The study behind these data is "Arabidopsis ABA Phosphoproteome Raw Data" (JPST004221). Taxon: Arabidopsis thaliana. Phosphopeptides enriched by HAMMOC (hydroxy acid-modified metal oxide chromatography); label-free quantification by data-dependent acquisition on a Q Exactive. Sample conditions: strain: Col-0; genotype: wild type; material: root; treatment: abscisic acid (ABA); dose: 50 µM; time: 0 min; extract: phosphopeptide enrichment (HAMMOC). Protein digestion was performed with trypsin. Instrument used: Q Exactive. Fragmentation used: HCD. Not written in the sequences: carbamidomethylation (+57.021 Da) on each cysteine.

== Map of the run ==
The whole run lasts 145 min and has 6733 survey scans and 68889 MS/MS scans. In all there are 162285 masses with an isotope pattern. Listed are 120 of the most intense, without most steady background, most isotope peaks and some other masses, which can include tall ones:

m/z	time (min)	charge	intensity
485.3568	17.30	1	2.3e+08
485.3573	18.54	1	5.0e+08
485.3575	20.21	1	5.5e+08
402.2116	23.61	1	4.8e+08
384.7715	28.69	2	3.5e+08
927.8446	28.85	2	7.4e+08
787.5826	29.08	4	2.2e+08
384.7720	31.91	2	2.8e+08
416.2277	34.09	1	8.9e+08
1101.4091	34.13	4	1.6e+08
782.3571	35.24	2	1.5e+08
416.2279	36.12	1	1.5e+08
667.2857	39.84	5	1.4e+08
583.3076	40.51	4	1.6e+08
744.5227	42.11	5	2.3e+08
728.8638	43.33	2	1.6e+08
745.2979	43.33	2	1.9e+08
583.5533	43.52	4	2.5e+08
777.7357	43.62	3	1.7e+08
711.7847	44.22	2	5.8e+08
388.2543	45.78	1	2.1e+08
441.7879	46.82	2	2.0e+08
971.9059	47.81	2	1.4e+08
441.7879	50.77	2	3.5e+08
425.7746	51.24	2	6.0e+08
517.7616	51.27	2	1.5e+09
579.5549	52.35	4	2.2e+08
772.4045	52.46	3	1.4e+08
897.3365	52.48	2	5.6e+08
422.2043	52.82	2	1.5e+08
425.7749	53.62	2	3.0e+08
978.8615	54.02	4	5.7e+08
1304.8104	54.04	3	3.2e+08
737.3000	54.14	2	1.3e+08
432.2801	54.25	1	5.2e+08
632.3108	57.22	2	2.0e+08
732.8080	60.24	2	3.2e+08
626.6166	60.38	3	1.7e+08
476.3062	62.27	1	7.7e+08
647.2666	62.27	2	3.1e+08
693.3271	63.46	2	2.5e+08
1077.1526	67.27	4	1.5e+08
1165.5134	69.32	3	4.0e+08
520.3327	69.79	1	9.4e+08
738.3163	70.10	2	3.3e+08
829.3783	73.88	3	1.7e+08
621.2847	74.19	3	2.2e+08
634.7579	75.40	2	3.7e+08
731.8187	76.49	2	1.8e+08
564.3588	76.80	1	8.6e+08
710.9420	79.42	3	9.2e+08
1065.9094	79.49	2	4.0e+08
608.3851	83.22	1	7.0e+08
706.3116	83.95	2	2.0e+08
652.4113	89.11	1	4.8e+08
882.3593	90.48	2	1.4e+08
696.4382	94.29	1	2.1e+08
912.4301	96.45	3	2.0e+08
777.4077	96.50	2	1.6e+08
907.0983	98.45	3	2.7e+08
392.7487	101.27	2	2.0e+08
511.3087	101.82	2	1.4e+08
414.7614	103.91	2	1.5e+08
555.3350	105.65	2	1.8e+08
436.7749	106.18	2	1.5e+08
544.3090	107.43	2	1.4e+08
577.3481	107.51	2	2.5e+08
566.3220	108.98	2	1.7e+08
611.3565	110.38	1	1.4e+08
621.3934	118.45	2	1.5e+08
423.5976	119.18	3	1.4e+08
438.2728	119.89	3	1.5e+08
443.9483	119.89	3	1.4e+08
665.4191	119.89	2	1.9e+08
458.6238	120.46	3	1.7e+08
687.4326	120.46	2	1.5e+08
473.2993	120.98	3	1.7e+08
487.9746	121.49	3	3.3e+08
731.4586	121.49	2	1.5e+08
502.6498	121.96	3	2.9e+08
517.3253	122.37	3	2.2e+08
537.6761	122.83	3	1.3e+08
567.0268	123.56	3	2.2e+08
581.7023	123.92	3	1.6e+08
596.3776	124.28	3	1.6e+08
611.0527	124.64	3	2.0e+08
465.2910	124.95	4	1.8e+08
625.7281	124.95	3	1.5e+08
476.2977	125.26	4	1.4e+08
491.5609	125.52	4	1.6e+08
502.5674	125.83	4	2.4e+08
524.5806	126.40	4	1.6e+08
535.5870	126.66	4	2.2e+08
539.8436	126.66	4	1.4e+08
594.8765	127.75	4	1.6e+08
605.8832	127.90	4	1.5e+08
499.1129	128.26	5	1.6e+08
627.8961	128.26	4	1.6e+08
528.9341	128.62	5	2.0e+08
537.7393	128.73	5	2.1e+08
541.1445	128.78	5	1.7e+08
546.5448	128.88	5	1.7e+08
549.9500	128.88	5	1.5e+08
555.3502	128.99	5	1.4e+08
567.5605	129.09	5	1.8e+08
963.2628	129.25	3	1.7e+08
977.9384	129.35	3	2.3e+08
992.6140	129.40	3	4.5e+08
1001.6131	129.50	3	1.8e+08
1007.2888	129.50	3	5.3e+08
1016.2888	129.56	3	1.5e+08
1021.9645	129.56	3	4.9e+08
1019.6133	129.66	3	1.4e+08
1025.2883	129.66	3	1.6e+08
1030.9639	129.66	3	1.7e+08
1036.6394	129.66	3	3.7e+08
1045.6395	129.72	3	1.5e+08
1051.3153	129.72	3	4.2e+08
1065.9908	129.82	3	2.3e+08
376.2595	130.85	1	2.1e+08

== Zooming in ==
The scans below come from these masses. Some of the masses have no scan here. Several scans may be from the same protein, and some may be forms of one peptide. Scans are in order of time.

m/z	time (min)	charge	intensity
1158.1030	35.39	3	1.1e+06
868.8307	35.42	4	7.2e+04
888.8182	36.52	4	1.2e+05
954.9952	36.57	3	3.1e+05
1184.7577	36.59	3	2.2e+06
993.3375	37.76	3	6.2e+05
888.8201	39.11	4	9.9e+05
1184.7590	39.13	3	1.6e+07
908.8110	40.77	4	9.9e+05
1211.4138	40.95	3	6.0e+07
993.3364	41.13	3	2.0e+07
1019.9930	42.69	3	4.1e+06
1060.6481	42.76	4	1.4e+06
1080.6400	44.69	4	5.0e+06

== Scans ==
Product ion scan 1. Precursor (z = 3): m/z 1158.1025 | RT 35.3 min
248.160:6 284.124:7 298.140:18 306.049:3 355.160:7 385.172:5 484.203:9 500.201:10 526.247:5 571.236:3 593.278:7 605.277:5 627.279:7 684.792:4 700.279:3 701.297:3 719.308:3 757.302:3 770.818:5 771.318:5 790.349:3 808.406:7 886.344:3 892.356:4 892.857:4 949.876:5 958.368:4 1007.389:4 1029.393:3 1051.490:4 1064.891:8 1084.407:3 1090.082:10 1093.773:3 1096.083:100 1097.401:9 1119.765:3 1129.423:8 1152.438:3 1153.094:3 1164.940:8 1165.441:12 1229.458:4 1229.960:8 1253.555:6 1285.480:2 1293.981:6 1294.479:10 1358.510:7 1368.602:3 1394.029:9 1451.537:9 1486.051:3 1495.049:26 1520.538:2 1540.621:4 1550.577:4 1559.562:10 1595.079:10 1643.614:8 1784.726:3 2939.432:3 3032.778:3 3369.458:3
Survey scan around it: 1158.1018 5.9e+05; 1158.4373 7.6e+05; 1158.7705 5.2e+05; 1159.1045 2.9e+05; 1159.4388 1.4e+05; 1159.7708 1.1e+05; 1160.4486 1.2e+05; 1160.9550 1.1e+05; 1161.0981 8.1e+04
ID: DAPAESDAEEEAEDDDNEGDDSDNESKSEETK (prob. 99%)
Peak annotations:
mz,ion
248.160,y2
593.278,y5
808.406,y7
1051.490,y9
526.247,y9++
1253.555,y11
627.279,y11++
684.792,y12++
1540.621,y14
770.818,y14++
892.356,y16++
949.876,y17++
1007.389,y18++
1064.891,y19++
1129.423,y20++
1164.940,y21++
1229.458,y22++
1293.981,y23++
1358.510,y24++
1394.029,y25++
1451.537,y26++
1495.049,y27++
1559.562,y28++
1595.079,y29++
1643.614,y30++
1096.083,y30+++
1119.765,y31+++
284.124,b3
355.160,b4
484.203,b5
571.236,b6
757.302,b8
886.344,b9
1285.480,y23-NH3++
1486.051,y27-H2O++
1550.577,y28-H2O++
1152.438,p-NH3+++
298.140,internal PAE
385.172,internal PAES
500.201,internal PAESD
771.318,y14++ iso1
892.857,y16++ iso1
1165.441,y21++ iso1
1229.960,y22++ iso1
1294.479,y23++ iso1

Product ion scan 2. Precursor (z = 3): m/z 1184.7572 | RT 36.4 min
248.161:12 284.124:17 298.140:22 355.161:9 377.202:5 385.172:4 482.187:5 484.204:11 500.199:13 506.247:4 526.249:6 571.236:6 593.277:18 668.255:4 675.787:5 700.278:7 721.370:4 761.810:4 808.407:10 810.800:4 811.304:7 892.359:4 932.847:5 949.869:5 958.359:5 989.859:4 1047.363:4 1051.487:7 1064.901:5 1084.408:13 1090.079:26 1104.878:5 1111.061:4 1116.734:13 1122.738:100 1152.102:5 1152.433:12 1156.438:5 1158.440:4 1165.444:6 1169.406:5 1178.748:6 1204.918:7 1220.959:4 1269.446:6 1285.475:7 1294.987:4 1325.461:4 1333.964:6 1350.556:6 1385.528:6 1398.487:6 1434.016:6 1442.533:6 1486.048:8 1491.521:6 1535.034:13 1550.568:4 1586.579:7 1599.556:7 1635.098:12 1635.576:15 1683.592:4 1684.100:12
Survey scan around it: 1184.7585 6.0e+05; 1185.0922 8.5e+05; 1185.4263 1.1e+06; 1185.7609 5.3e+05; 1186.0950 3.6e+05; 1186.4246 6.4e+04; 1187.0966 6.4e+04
Against scan 1, the neutral mass is about 79.96 Da heavier. Shared peaks include that scan's b4, b5, b6, y2, y5, y7, y9 and y9++. Shifted by that mass, divided by the ion's charge: scan 1's y14++ to 810.800, y17++ to 989.859, y18++ to 1047.363, y19++ to 1104.878, y20++ to 1169.406.
ID: DAPAESDAEEEAEDDDNEGDDS(ph)DNESKSEETK (prob. 99%)
Peak annotations:
mz,ion
248.161,y2
377.202,y3
506.247,y4
593.277,y5
721.370,y6
808.407,y7
1051.487,y9
526.249,y9++
810.800,y14++
989.859,y17++
1047.363,y18++
1104.878,y19++
1169.406,y20++
1204.918,y21++
1269.446,y22++
1333.964,y23++
1398.487,y24++
1434.016,y25++
1491.521,y26++
1535.034,y27++
1599.556,y28++
1683.592,y30++
1122.738,y30+++
284.124,b3
355.161,b4
484.204,b5
571.236,b6
1350.556,y12-H3PO4
675.787,y12-H3PO4++
761.810,y14-H3PO4++
1325.461,y23-NH3++
1442.533,y26-H3PO4++
1486.048,y27-H3PO4++
1550.568,y28-H3PO4++
668.255,b7-H2O
1152.102,p-H3PO4+++
1178.748,p-H2O+++
298.140,internal PAE
385.172,internal PAES
500.199,internal PAESD
811.304,y14++ iso1
1152.433,p-H3PO4+++ iso1
1684.100,y30++ iso1

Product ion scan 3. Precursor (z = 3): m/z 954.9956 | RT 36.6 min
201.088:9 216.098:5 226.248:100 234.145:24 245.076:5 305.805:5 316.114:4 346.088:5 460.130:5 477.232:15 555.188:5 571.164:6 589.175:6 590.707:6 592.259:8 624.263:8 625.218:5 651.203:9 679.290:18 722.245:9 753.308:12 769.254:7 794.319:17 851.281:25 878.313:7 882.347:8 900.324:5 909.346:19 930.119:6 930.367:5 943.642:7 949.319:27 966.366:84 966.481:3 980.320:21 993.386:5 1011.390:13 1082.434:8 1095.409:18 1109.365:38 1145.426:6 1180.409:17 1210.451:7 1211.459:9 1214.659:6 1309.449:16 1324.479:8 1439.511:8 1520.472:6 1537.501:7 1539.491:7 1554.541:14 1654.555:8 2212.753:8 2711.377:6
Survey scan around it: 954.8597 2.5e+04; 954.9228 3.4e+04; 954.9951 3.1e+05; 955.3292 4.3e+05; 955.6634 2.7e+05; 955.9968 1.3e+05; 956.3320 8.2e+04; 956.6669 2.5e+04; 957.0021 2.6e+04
ID: APAES(ph)DAEEEAEDDDNEGDDSDNESK (prob. 90%) / PAAES(ph)DAEEEAEDDDNEGDDSDNESK (prob. 5%)
The peaks leave doubt about the order of one residue pair.
Peak annotations under the best match:
mz,ion
234.145,y2
477.232,y4
592.259,y5
679.290,y6
794.319,y7
909.346,y8
966.366,y9
1095.409,y10
1324.479,y12
1439.511,y13
1554.541,y14
2212.753,y20
651.203,b6
722.245,b7
851.281,b8
980.320,b9
1109.365,b10
1180.409,b11
1309.449,b12
1539.491,b14
1537.501,y14-NH3
769.254,y14-NH3++
624.263,b7-H3PO4
753.308,b8-H3PO4
882.347,b9-H3PO4
1011.390,b10-H3PO4
1082.434,b11-H3PO4
1211.459,b12-H3PO4
949.319,p-NH3+++
201.088,internal AE
245.076,internal ED
316.114,internal DAE
346.088,internal DDD
460.130,internal DDDN

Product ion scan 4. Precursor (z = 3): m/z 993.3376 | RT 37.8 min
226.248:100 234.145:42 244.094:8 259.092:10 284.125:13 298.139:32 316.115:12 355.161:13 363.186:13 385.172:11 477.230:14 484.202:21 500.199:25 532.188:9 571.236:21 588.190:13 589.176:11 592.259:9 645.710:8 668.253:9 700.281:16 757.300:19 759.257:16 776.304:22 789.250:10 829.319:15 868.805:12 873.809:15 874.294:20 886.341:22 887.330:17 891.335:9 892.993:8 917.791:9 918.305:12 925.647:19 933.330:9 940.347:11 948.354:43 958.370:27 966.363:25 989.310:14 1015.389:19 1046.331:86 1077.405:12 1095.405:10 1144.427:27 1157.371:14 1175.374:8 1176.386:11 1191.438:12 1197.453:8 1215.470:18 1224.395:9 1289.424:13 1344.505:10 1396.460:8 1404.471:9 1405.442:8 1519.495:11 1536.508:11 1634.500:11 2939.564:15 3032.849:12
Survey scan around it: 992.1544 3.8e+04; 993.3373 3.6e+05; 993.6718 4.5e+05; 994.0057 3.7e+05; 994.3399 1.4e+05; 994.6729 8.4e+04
Relative to scan 3, the neutral mass is about 115.03 Da heavier. The peaks in common include scan 3's y2, y4 and y5.
ID: DAPAESDAEEEAEDDDNEGDDS(ph)DNESK (prob. 99%)
Peak annotations:
mz,ion
234.145,y2
363.186,y3
477.230,y4
592.259,y5
759.257,y6
989.310,y8
1046.331,y9
1175.374,y10
588.190,y10++
1289.424,y11
1634.500,y14
917.791,y16++
1396.460,y25++
284.125,b3
355.161,b4
484.202,b5
571.236,b6
757.300,b8
886.341,b9
1015.389,b10
1144.427,b11
1215.470,b12
1344.505,b13
776.304,y7-H3PO4
891.335,y8-H3PO4
948.354,y9-H3PO4
1077.405,y10-H3PO4
1157.371,y10-H2O
1191.438,y11-H3PO4
1536.508,y14-H3PO4
868.805,y16-H3PO4++
933.330,y17-H3PO4++
668.253,b7-H2O
1197.453,b12-H2O
244.094,internal NE
259.092,internal EE
298.139,internal PAE
316.115,internal DAE
385.172,internal PAES
500.199,internal PAESD
1176.386,y10 iso1

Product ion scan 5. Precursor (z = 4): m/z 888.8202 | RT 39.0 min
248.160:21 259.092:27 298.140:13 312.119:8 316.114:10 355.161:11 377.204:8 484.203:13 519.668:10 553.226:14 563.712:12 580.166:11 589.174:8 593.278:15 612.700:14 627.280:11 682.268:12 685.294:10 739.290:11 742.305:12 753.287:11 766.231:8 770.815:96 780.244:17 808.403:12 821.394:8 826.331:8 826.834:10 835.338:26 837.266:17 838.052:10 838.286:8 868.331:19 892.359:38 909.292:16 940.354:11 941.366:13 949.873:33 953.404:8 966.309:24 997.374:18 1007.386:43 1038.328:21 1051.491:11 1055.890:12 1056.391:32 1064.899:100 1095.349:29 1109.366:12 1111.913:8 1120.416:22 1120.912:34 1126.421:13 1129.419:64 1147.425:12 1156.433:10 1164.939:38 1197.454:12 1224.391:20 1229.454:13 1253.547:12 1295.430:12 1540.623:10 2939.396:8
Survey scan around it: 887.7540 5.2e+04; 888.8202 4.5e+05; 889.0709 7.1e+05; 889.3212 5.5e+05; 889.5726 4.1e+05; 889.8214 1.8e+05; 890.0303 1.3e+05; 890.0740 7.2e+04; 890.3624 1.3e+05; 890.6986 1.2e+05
The same neutral mass as scan 2, in a different charge state, but 3 min later. A modification may sit on another residue here, which would move the fragments between the two sites. Shared peaks include scan 2's b4, b5, y2, y3, y5, y7 and y9.
ID: DAPAES(ph)DAEEEAEDDDNEGDDSDNESKSEETK (prob. 99%)
Peak annotations:
mz,ion
248.160,y2
377.204,y3
593.278,y5
808.403,y7
1051.491,y9
1253.547,y11
627.280,y11++
742.305,y13++
1540.623,y14
770.815,y14++
835.338,y15++
892.359,y16++
949.873,y17++
1007.386,y18++
1064.899,y19++
1129.419,y20++
753.287,y20+++
1164.939,y21++
1229.454,y22++
355.161,b4
484.203,b5
766.231,b7
837.266,b8
966.309,b9
1095.349,b10
1224.391,b11
1295.430,b12
826.331,y15-H2O++
941.366,y17-NH3++
1055.890,y19-H2O++
1056.391,y19-NH3++
1120.416,y20-H2O++
1120.912,y20-NH3++
1156.433,y21-NH3++
553.226,b6-H3PO4
739.290,b8-H3PO4
868.331,b9-H3PO4
997.374,b10-H3PO4
1126.421,b11-H3PO4
1197.454,b12-H3PO4
259.092,internal EE
298.140,internal PAE
316.114,internal DAE
580.166,internal PAES(ph)D
826.834,y15-H2O++ iso1

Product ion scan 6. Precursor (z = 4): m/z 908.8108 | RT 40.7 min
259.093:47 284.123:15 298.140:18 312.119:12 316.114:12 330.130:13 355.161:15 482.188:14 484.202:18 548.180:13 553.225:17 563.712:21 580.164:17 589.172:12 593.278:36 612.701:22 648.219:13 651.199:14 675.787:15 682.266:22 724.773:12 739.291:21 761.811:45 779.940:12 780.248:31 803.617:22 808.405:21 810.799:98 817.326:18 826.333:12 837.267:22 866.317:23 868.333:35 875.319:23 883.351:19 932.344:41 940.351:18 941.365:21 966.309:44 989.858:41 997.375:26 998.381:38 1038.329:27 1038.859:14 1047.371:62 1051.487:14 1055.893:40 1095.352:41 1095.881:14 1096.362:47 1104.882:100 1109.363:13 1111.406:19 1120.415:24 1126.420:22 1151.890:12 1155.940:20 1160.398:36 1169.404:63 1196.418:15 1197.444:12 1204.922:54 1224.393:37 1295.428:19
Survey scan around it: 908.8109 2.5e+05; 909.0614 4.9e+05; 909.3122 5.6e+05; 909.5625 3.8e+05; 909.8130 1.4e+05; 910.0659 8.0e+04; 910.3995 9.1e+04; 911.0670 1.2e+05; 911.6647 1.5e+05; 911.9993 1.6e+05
Relative to scan 5, the neutral mass is about 79.96 Da heavier. Recurring here: that scan's b8, b9, b10, b11, b12, y5, y7 and y9. Shifted by that mass, divided by the ion's charge: scan 5's y14++ to 810.799, y15++ to 875.319, y16++ to 932.344, y17++ to 989.858, y18++ to 1047.371.
ID: DAPAES(ph)DAEEEAEDDDNEGDDS(ph)DNESKSEETK (prob. 98%)
Peak annotations:
mz,ion
593.278,y5
808.405,y7
1051.487,y9
724.773,y12++
810.799,y14++
875.319,y15++
932.344,y16++
989.858,y17++
1047.371,y18++
1104.882,y19++
1169.404,y20++
779.940,y20+++
1204.922,y21++
803.617,y21+++
284.123,b3
355.161,b4
484.202,b5
651.199,b6
837.267,b8
966.309,b9
1095.352,b10
1224.393,b11
1295.428,b12
675.787,y12-H3PO4++
761.811,y14-H3PO4++
826.333,y15-H3PO4++
866.317,y15-H2O++
883.351,y16-H3PO4++
998.381,y18-H3PO4++
1038.859,y18-NH3++
1055.893,y19-H3PO4++
1095.881,y19-H2O++
1096.362,y19-NH3++
1120.415,y20-H3PO4++
1160.398,y20-H2O++
1155.940,y21-H3PO4++
1196.418,y21-NH3++
553.225,b6-H3PO4
739.291,b8-H3PO4
868.333,b9-H3PO4
997.375,b10-H3PO4
1126.420,b11-H3PO4
1197.444,b12-H3PO4
259.093,internal EE
298.140,internal PAE
312.119,internal AEE-H2O
316.114,internal DAE
330.130,internal AEE
580.164,internal PAES(ph)D

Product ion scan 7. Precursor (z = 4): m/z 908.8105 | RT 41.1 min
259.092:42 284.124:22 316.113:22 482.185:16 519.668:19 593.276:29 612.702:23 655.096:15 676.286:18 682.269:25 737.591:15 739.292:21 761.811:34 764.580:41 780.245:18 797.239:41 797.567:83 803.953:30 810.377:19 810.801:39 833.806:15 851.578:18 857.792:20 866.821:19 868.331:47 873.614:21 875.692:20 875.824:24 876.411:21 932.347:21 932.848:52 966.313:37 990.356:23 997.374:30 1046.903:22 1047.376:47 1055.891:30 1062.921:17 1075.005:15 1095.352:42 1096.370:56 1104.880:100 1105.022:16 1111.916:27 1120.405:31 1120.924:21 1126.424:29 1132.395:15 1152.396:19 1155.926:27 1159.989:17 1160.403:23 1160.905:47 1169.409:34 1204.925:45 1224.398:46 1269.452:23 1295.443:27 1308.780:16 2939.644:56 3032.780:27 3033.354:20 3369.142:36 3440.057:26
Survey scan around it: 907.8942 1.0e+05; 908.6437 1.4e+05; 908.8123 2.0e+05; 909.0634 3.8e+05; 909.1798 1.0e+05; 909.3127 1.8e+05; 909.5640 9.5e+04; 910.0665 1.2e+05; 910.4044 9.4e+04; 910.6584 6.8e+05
ID: DAPAES(ph)DAEEEAEDDDNEGDDSDNES(ph)KSEETK (prob. 50%) / DAPAES(ph)DAEEEAEDDDNEGDDS(ph)DNESKSEETK (prob. 35%)
Localization is not certain.
Peak annotations under the best match:
mz,ion
593.276,y5
810.801,y14++
932.347,y16++
1047.376,y18++
1104.880,y19++
1169.409,y20++
1204.925,y21++
1269.452,y22++
284.124,b3
966.313,b9
1095.352,b10
1224.398,b11
1295.443,b12
761.811,y14-H3PO4++
866.821,y15-NH3++
1055.891,y19-H3PO4++
1096.370,y19-NH3++
1120.405,y20-H3PO4++
1160.403,y20-H2O++
1160.905,y20-NH3++
1155.926,y21-H3PO4++
739.292,b8-H3PO4
868.331,b9-H3PO4
997.374,b10-H3PO4
1126.424,b11-H3PO4
259.092,internal EE
316.113,internal DAE

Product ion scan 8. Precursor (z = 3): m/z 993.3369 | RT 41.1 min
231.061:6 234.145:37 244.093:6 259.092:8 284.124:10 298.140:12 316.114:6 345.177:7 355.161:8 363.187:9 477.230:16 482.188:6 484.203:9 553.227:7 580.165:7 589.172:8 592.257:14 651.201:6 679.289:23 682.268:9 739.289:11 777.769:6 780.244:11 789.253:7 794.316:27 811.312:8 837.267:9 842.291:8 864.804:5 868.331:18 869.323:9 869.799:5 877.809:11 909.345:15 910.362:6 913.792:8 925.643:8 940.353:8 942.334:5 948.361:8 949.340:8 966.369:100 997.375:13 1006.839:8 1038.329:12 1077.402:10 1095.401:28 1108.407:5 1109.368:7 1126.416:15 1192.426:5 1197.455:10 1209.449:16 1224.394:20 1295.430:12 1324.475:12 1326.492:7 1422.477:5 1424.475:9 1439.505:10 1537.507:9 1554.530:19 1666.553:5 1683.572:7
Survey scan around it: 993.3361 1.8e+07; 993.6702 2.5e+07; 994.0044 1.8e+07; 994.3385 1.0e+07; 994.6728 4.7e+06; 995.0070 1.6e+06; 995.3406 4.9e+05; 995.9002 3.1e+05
Same precursor as scan 4, but 3 min later. A modification may sit on another residue here, which would move the fragments between the two sites. The peaks in common include scan 4's b3, b4, b5, y2, y3, y4 and y5.
ID: DAPAES(ph)DAEEEAEDDDNEGDDSDNESK (prob. 99%)
Peak annotations:
mz,ion
234.145,y2
363.187,y3
477.230,y4
592.257,y5
679.289,y6
794.316,y7
909.345,y8
966.369,y9
1095.401,y10
1209.449,y11
1324.475,y12
1439.505,y13
1554.530,y14
777.769,y14++
1683.572,y15
842.291,y15++
877.809,y16++
942.334,y17++
284.124,b3
355.161,b4
484.203,b5
651.201,b6
837.267,b8
1224.394,b11
1295.430,b12
1424.475,b13
345.177,y3-H2O
948.361,y9-H2O
949.340,y9-NH3
1077.402,y10-H2O
1192.426,y11-NH3
1422.477,y13-NH3
1537.507,y14-NH3
1666.553,y15-NH3
553.227,b6-H3PO4
739.289,b8-H3PO4
868.331,b9-H3PO4
997.375,b10-H3PO4
1126.416,b11-H3PO4
1197.455,b12-H3PO4
1326.492,b13-H3PO4
231.061,internal DD
244.093,internal NE
259.092,internal EE
298.140,internal PAE
316.114,internal DAE
580.165,internal PAES(ph)D

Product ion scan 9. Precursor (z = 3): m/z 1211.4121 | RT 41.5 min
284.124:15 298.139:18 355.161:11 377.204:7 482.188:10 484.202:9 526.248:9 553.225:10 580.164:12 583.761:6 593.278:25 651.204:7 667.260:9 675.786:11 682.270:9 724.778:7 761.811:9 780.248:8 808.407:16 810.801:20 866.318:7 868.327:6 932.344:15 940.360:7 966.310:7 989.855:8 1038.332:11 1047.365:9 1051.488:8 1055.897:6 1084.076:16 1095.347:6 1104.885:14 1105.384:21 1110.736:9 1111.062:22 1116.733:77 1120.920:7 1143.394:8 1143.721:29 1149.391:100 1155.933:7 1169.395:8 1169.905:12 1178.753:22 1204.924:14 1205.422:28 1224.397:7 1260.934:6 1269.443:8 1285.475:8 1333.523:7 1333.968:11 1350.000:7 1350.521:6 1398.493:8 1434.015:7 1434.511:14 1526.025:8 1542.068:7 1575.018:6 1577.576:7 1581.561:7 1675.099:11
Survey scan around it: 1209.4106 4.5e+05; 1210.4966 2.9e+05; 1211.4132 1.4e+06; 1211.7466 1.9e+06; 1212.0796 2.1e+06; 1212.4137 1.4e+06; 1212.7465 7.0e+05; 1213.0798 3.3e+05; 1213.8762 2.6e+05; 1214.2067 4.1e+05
Same neutral mass as scan 6, at another charge. Shared peaks include scan 6's y12++, y14++, y16++, y17++, y18++, y19++, y20++ and y21++.
ID: DAPAES(ph)DAEEEAEDDDNEGDDS(ph)DNESKSEETK (prob. 99%)
Peak annotations:
mz,ion
377.204,y3
593.278,y5
808.407,y7
1051.488,y9
526.248,y9++
583.761,y10++
1333.523,y11
667.260,y11++
724.778,y12++
810.801,y14++
932.344,y16++
989.855,y17++
1047.365,y18++
1104.885,y19++
1169.395,y20++
1204.924,y21++
1269.443,y22++
1333.968,y23++
1398.493,y24++
1434.015,y25++
1575.018,y27++
1149.391,y30+++
284.124,b3
355.161,b4
484.202,b5
651.204,b6
966.310,b9
1095.347,b10
1224.397,b11
675.786,y12-H3PO4++
761.811,y14-H3PO4++
866.318,y15-H2O++
1055.897,y19-H3PO4++
1155.933,y21-H3PO4++
1260.934,y22-NH3++
1526.025,y27-H3PO4++
553.225,b6-H3PO4
868.327,b9-H3PO4
1178.753,p-H3PO4+++
1205.422,p-H2O+++
298.139,internal PAE
580.164,internal PAES(ph)D
1105.384,y19++ iso1
1169.905,y20++ iso1
1434.511,y25++ iso1

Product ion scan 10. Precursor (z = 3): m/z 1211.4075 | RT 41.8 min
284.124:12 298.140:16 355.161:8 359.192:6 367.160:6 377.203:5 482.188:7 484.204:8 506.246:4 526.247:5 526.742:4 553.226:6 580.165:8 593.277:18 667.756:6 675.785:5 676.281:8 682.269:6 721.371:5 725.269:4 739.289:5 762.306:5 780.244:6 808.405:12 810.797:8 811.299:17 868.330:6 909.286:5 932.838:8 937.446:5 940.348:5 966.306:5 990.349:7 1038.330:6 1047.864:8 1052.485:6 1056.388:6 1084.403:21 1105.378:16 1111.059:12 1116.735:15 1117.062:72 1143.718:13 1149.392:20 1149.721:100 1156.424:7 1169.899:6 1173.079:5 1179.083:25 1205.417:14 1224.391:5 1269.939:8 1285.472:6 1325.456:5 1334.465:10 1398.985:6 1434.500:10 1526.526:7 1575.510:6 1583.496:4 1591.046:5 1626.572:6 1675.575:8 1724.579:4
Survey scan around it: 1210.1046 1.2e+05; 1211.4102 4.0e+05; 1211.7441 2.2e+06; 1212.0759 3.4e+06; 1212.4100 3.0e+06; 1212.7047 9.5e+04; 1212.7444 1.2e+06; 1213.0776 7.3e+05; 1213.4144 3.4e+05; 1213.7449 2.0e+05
The same neutral mass as scan 6, in a different charge state. Shared peaks include scan 6's b3, b4, b5, b9, b11, y5, y7 and y14++.
ID: DAPAES(ph)DAEEEAEDDDNEGDDS(ph)DNESKSEETK (prob. 90%)
Peak annotations:
mz,ion
377.203,y3
506.246,y4
593.277,y5
721.371,y6
808.405,y7
937.446,y8
526.247,y9++
810.797,y14++
1149.392,y30+++
284.124,b3
355.161,b4
484.204,b5
966.306,b9
1224.391,b11
359.192,y3-H2O
675.785,y12-H3PO4++
1325.456,y23-NH3++
553.226,b6-H3PO4
739.289,b8-H3PO4
868.330,b9-H3PO4
1205.417,p-H2O+++
298.140,internal PAE
580.165,internal PAES(ph)D

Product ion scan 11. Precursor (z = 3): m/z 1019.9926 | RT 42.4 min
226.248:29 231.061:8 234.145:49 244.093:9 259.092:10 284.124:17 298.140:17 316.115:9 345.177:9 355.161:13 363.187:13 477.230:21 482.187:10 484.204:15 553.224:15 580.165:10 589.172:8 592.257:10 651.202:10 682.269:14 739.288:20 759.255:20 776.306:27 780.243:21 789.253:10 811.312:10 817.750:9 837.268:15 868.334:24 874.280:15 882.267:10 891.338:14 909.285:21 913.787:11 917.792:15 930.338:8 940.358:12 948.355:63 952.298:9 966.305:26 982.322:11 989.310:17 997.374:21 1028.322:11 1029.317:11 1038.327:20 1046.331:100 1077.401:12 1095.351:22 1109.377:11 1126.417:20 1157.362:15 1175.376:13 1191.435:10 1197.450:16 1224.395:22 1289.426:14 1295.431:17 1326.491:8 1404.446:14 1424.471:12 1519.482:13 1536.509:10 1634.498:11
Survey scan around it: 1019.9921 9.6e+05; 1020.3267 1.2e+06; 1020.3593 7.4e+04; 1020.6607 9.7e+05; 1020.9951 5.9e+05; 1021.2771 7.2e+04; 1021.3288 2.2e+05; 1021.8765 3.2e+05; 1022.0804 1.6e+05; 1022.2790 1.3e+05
Against scan 4, the neutral mass is about 79.97 Da heavier. Shared peaks include that scan's y5, y6, y8, y9, y10, y11, y14 and y16++. Moved by the same mass: that scan's b6 to 651.202, b8 to 837.268, b9 to 966.305, b10 to 1095.351, b11 to 1224.395.
ID: DAPAES(ph)DAEEEAEDDDNEGDDS(ph)DNESK (prob. 99%)
Peak annotations:
mz,ion
234.145,y2
363.187,y3
477.230,y4
592.257,y5
759.255,y6
874.280,y7
989.310,y8
1046.331,y9
1175.376,y10
1289.426,y11
1404.446,y12
1519.482,y13
1634.498,y14
817.750,y14++
882.267,y15++
917.792,y16++
982.322,y17++
284.124,b3
355.161,b4
484.204,b5
651.202,b6
837.268,b8
966.305,b9
1095.351,b10
1224.395,b11
1295.431,b12
1424.471,b13
345.177,y3-H2O
776.306,y7-H3PO4
891.338,y8-H3PO4
948.355,y9-H3PO4
1028.322,y9-H2O
1077.401,y10-H3PO4
1157.362,y10-H2O
1191.435,y11-H3PO4
1536.509,y14-H3PO4
909.285,y16-NH3++
1038.327,y18-NH3++
553.224,b6-H3PO4
739.288,b8-H3PO4
868.334,b9-H3PO4
997.374,b10-H3PO4
1126.417,b11-H3PO4
1197.450,b12-H3PO4
1326.491,b13-H3PO4
231.061,internal DD
244.093,internal NE
259.092,internal EE
298.140,internal PAE
316.115,internal DAE
580.165,internal PAES(ph)D
1029.317,y9-H2O iso1

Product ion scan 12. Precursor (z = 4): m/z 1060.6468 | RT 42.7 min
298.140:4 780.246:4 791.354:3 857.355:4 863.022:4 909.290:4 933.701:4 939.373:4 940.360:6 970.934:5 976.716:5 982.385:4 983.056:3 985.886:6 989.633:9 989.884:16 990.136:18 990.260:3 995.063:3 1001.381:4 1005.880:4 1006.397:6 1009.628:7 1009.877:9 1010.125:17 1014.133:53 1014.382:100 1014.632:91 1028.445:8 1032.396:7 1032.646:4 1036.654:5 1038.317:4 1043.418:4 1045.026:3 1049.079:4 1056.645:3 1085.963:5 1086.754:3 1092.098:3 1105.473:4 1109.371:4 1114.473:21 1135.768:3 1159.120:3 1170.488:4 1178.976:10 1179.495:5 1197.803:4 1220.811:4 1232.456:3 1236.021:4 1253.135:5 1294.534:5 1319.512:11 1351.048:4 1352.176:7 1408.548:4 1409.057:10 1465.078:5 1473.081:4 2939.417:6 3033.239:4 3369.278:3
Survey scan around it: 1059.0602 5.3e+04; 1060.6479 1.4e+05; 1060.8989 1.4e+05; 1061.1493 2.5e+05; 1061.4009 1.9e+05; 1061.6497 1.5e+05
Compared with scan 9, this peptide measures about 607.34 Da heavier. Moved by the same mass, divided by the ion's charge: that scan's y11++ to 970.934 (y17++ here), y12++ to 1028.445 (y18++ here), y14++ to 1114.473 (y20++ here), y16++ to 1236.021 (y22++ here), y18++ to 1351.048 (y24++ here).
ID: DAPAES(ph)DAEEEAEDDDNEGDDSDNESKSEETKEAEETK (prob. 90%)
Peak annotations:
mz,ion
970.934,y17++
1028.445,y18++
1085.963,y19++
1114.473,y20++
1178.976,y21++
1236.021,y22++
1351.048,y24++
1408.548,y25++
939.373,y25+++
1473.081,y26++
982.385,y26+++
1049.079,y28+++
1092.098,y29+++
1014.133,y36++++
1105.473,y20-H2O++
1170.488,y21-NH3++
1014.382,y36++++ iso1
1014.632,y36++++ iso2
1409.057,y25++ iso1

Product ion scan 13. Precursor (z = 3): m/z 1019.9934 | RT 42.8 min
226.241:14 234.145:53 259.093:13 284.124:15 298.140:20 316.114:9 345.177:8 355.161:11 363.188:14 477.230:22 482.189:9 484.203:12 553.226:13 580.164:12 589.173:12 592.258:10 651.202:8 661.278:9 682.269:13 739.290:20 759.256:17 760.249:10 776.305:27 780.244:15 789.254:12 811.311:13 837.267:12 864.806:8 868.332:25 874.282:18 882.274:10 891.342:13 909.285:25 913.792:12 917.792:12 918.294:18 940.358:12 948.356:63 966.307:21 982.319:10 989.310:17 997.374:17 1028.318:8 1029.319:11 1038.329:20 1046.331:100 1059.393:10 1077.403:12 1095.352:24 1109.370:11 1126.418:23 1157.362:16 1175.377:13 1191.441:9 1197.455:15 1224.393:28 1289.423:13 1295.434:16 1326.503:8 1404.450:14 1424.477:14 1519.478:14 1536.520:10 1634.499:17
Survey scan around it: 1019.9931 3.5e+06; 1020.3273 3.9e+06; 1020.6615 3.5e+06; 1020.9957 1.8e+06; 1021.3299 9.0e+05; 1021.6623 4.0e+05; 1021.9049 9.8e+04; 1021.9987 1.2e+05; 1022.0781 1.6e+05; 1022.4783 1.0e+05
The same precursor as scan 11 and at about the same time. The peaks in common include scan 11's y10, y11, y12, y13, y14, y15++, y16++ and y17++.
ID: DAPAES(ph)DAEEEAEDDDNEGDDS(ph)DNESK (prob. 99%)
Peak annotations:
mz,ion
234.145,y2
363.188,y3
477.230,y4
592.258,y5
759.256,y6
874.282,y7
989.310,y8
1046.331,y9
1175.377,y10
1289.423,y11
1404.450,y12
1519.478,y13
1634.499,y14
882.274,y15++
917.792,y16++
982.319,y17++
284.124,b3
355.161,b4
484.203,b5
651.202,b6
837.267,b8
966.307,b9
1095.352,b10
1224.393,b11
1295.434,b12
1424.477,b13
345.177,y3-H2O
661.278,y6-H3PO4
776.305,y7-H3PO4
948.356,y9-H3PO4
1028.318,y9-H2O
1077.403,y10-H3PO4
1157.362,y10-H2O
1191.441,y11-H3PO4
1536.520,y14-H3PO4
909.285,y16-NH3++
1038.329,y18-NH3++
553.226,b6-H3PO4
739.290,b8-H3PO4
868.332,b9-H3PO4
997.374,b10-H3PO4
1126.418,b11-H3PO4
1197.455,b12-H3PO4
1326.503,b13-H3PO4
259.093,internal EE
298.140,internal PAE
316.114,internal DAE
580.164,internal PAES(ph)D
918.294,y16++ iso1
1029.319,y9-H2O iso1

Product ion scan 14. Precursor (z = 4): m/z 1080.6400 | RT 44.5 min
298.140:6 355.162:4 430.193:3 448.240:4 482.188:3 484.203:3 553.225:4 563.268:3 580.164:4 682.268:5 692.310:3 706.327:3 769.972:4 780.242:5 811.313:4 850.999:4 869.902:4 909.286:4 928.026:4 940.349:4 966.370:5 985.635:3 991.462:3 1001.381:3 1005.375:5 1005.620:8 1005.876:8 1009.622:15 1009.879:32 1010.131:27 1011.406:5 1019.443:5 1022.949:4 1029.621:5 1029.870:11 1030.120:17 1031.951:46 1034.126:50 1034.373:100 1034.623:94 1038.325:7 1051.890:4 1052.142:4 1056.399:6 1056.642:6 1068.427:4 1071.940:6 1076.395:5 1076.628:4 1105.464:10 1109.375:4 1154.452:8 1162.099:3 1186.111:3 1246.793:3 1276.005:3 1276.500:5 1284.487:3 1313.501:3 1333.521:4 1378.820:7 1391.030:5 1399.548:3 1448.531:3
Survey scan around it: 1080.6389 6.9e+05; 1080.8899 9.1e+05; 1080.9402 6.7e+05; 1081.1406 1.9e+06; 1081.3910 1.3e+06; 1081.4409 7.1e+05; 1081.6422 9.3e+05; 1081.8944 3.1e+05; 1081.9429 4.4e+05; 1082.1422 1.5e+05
Relative to scan 12, the neutral mass is about 79.97 Da heavier. Moved by the same mass, divided by the ion's charge: scan 12's y18++ to 1068.427, y20++ to 1154.452, y22++ to 1276.005, y24++ to 1391.030, y25++ to 1448.531.
ID: DAPAES(ph)DAEEEAEDDDNEGDDS(ph)DNESKSEETKEAEETK (prob. 55%) / DAPAES(ph)DAEEEAEDDDNEGDDSDNESKS(ph)EETKEAEETK (prob. 10%) / DAPAES(ph)DAEEEAEDDDNEGDDSDNESKSEET(ph)KEAEETK (prob. 10%) / DAPAES(ph)DAEEEAEDDDNEGDDSDNES(ph)KSEETKEAEETK (prob. 10%)
Localization is not certain.
Peak annotations under the best match:
mz,ion
706.327,y6
869.902,y15++
1068.427,y18++
1154.452,y20++
769.972,y20+++
1276.005,y22++
850.999,y22+++
1333.521,y23++
1391.030,y24++
1448.531,y25++
1034.126,y36++++
355.162,b4
484.203,b5
1019.443,y18-H3PO4++
1105.464,y20-H3PO4++
1399.548,y25-H3PO4++
553.225,b6-H3PO4
1076.395,p-NH3++++
1034.373,y36++++ iso1
1034.623,y36++++ iso2
1276.500,y22++ iso1

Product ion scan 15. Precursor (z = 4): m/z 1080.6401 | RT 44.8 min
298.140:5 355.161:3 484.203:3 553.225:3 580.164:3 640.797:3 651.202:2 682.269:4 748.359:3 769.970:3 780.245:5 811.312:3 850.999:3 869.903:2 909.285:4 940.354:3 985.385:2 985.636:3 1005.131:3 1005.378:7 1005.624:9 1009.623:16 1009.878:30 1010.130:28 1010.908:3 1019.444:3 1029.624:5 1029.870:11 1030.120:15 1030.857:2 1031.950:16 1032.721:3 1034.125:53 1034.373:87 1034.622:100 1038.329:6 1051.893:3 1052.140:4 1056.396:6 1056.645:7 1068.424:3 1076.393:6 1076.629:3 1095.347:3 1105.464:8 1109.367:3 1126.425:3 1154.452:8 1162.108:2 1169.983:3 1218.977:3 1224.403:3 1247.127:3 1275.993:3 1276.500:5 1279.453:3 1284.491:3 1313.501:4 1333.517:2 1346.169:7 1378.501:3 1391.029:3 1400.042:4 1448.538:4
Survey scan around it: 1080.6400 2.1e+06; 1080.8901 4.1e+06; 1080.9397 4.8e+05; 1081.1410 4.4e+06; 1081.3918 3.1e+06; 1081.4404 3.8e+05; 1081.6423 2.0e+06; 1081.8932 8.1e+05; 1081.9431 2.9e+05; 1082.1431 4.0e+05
Relative to scan 12, the neutral mass is about 79.97 Da heavier. Moved by the same mass, divided by the ion's charge: scan 12's y17++ to 1010.908, y18++ to 1068.424, y20++ to 1154.452, y21++ to 1218.977, y22++ to 1275.993.
ID: DAPAES(ph)DAEEEAEDDDNEGDDS(ph)DNESKSEETKEAEETK (prob. 85%)
Peak annotations:
mz,ion
640.797,y11++
748.359,y13++
869.903,y15++
1010.908,y17++
1068.424,y18++
1154.452,y20++
769.970,y20+++
1218.977,y21++
1275.993,y22++
850.999,y22+++
1333.517,y23++
1391.029,y24++
1448.538,y25++
1032.721,y27+++
1279.453,y33+++
1378.501,y36+++
1034.125,y36++++
355.161,b4
484.203,b5
651.202,b6
1095.347,b10
1224.403,b11
1019.444,y18-H3PO4++
1105.464,y20-H3PO4++
1169.983,y21-H3PO4++
553.225,b6-H3PO4
1126.425,b11-H3PO4
1076.393,p-NH3++++
1034.373,y36++++ iso1
1034.622,y36++++ iso2
1276.500,y22++ iso1

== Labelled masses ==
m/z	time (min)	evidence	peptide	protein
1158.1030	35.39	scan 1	DAPAESDAEEEAEDDDNEGDDSDNESKSEETK	CRT1
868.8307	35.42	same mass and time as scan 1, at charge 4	DAPAESDAEEEAEDDDNEGDDSDNESKSEETK	CRT1
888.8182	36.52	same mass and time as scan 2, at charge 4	DAPAESDAEEEAEDDDNEGDDS(ph)DNESKSEETK	CRT1
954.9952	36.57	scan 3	APAES(ph)DAEEEAEDDDNEGDDSDNESK	CRT1
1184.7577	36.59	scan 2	DAPAESDAEEEAEDDDNEGDDS(ph)DNESKSEETK	CRT1
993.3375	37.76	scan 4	DAPAESDAEEEAEDDDNEGDDS(ph)DNESK	CRT1
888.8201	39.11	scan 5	DAPAES(ph)DAEEEAEDDDNEGDDSDNESKSEETK	CRT1
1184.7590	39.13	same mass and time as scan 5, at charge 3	DAPAES(ph)DAEEEAEDDDNEGDDSDNESKSEETK	CRT1
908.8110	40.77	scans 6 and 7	DAPAES(ph)DAEEEAEDDDNEGDDS(ph)DNESKSEETK	CRT1
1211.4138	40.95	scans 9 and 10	DAPAES(ph)DAEEEAEDDDNEGDDS(ph)DNESKSEETK	CRT1
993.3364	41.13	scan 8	DAPAES(ph)DAEEEAEDDDNEGDDSDNESK	CRT1
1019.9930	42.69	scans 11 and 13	DAPAES(ph)DAEEEAEDDDNEGDDS(ph)DNESK	CRT1
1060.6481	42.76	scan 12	DAPAES(ph)DAEEEAEDDDNEGDDSDNESKSEETKEAEETK	CRT1
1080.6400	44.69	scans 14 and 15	DAPAES(ph)DAEEEAEDDDNEGDDS(ph)DNESKSEETKEAEETK	CRT1

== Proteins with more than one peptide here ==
- Scans 1, 2, 3, 4, 5, 6, 7, 8, 9, 10, 11, 12, 13, 14 and 15: 4 peptides of Calreticulin-1 (CRT1, O04151). These scans cover residues 376-413 of its 425 residues.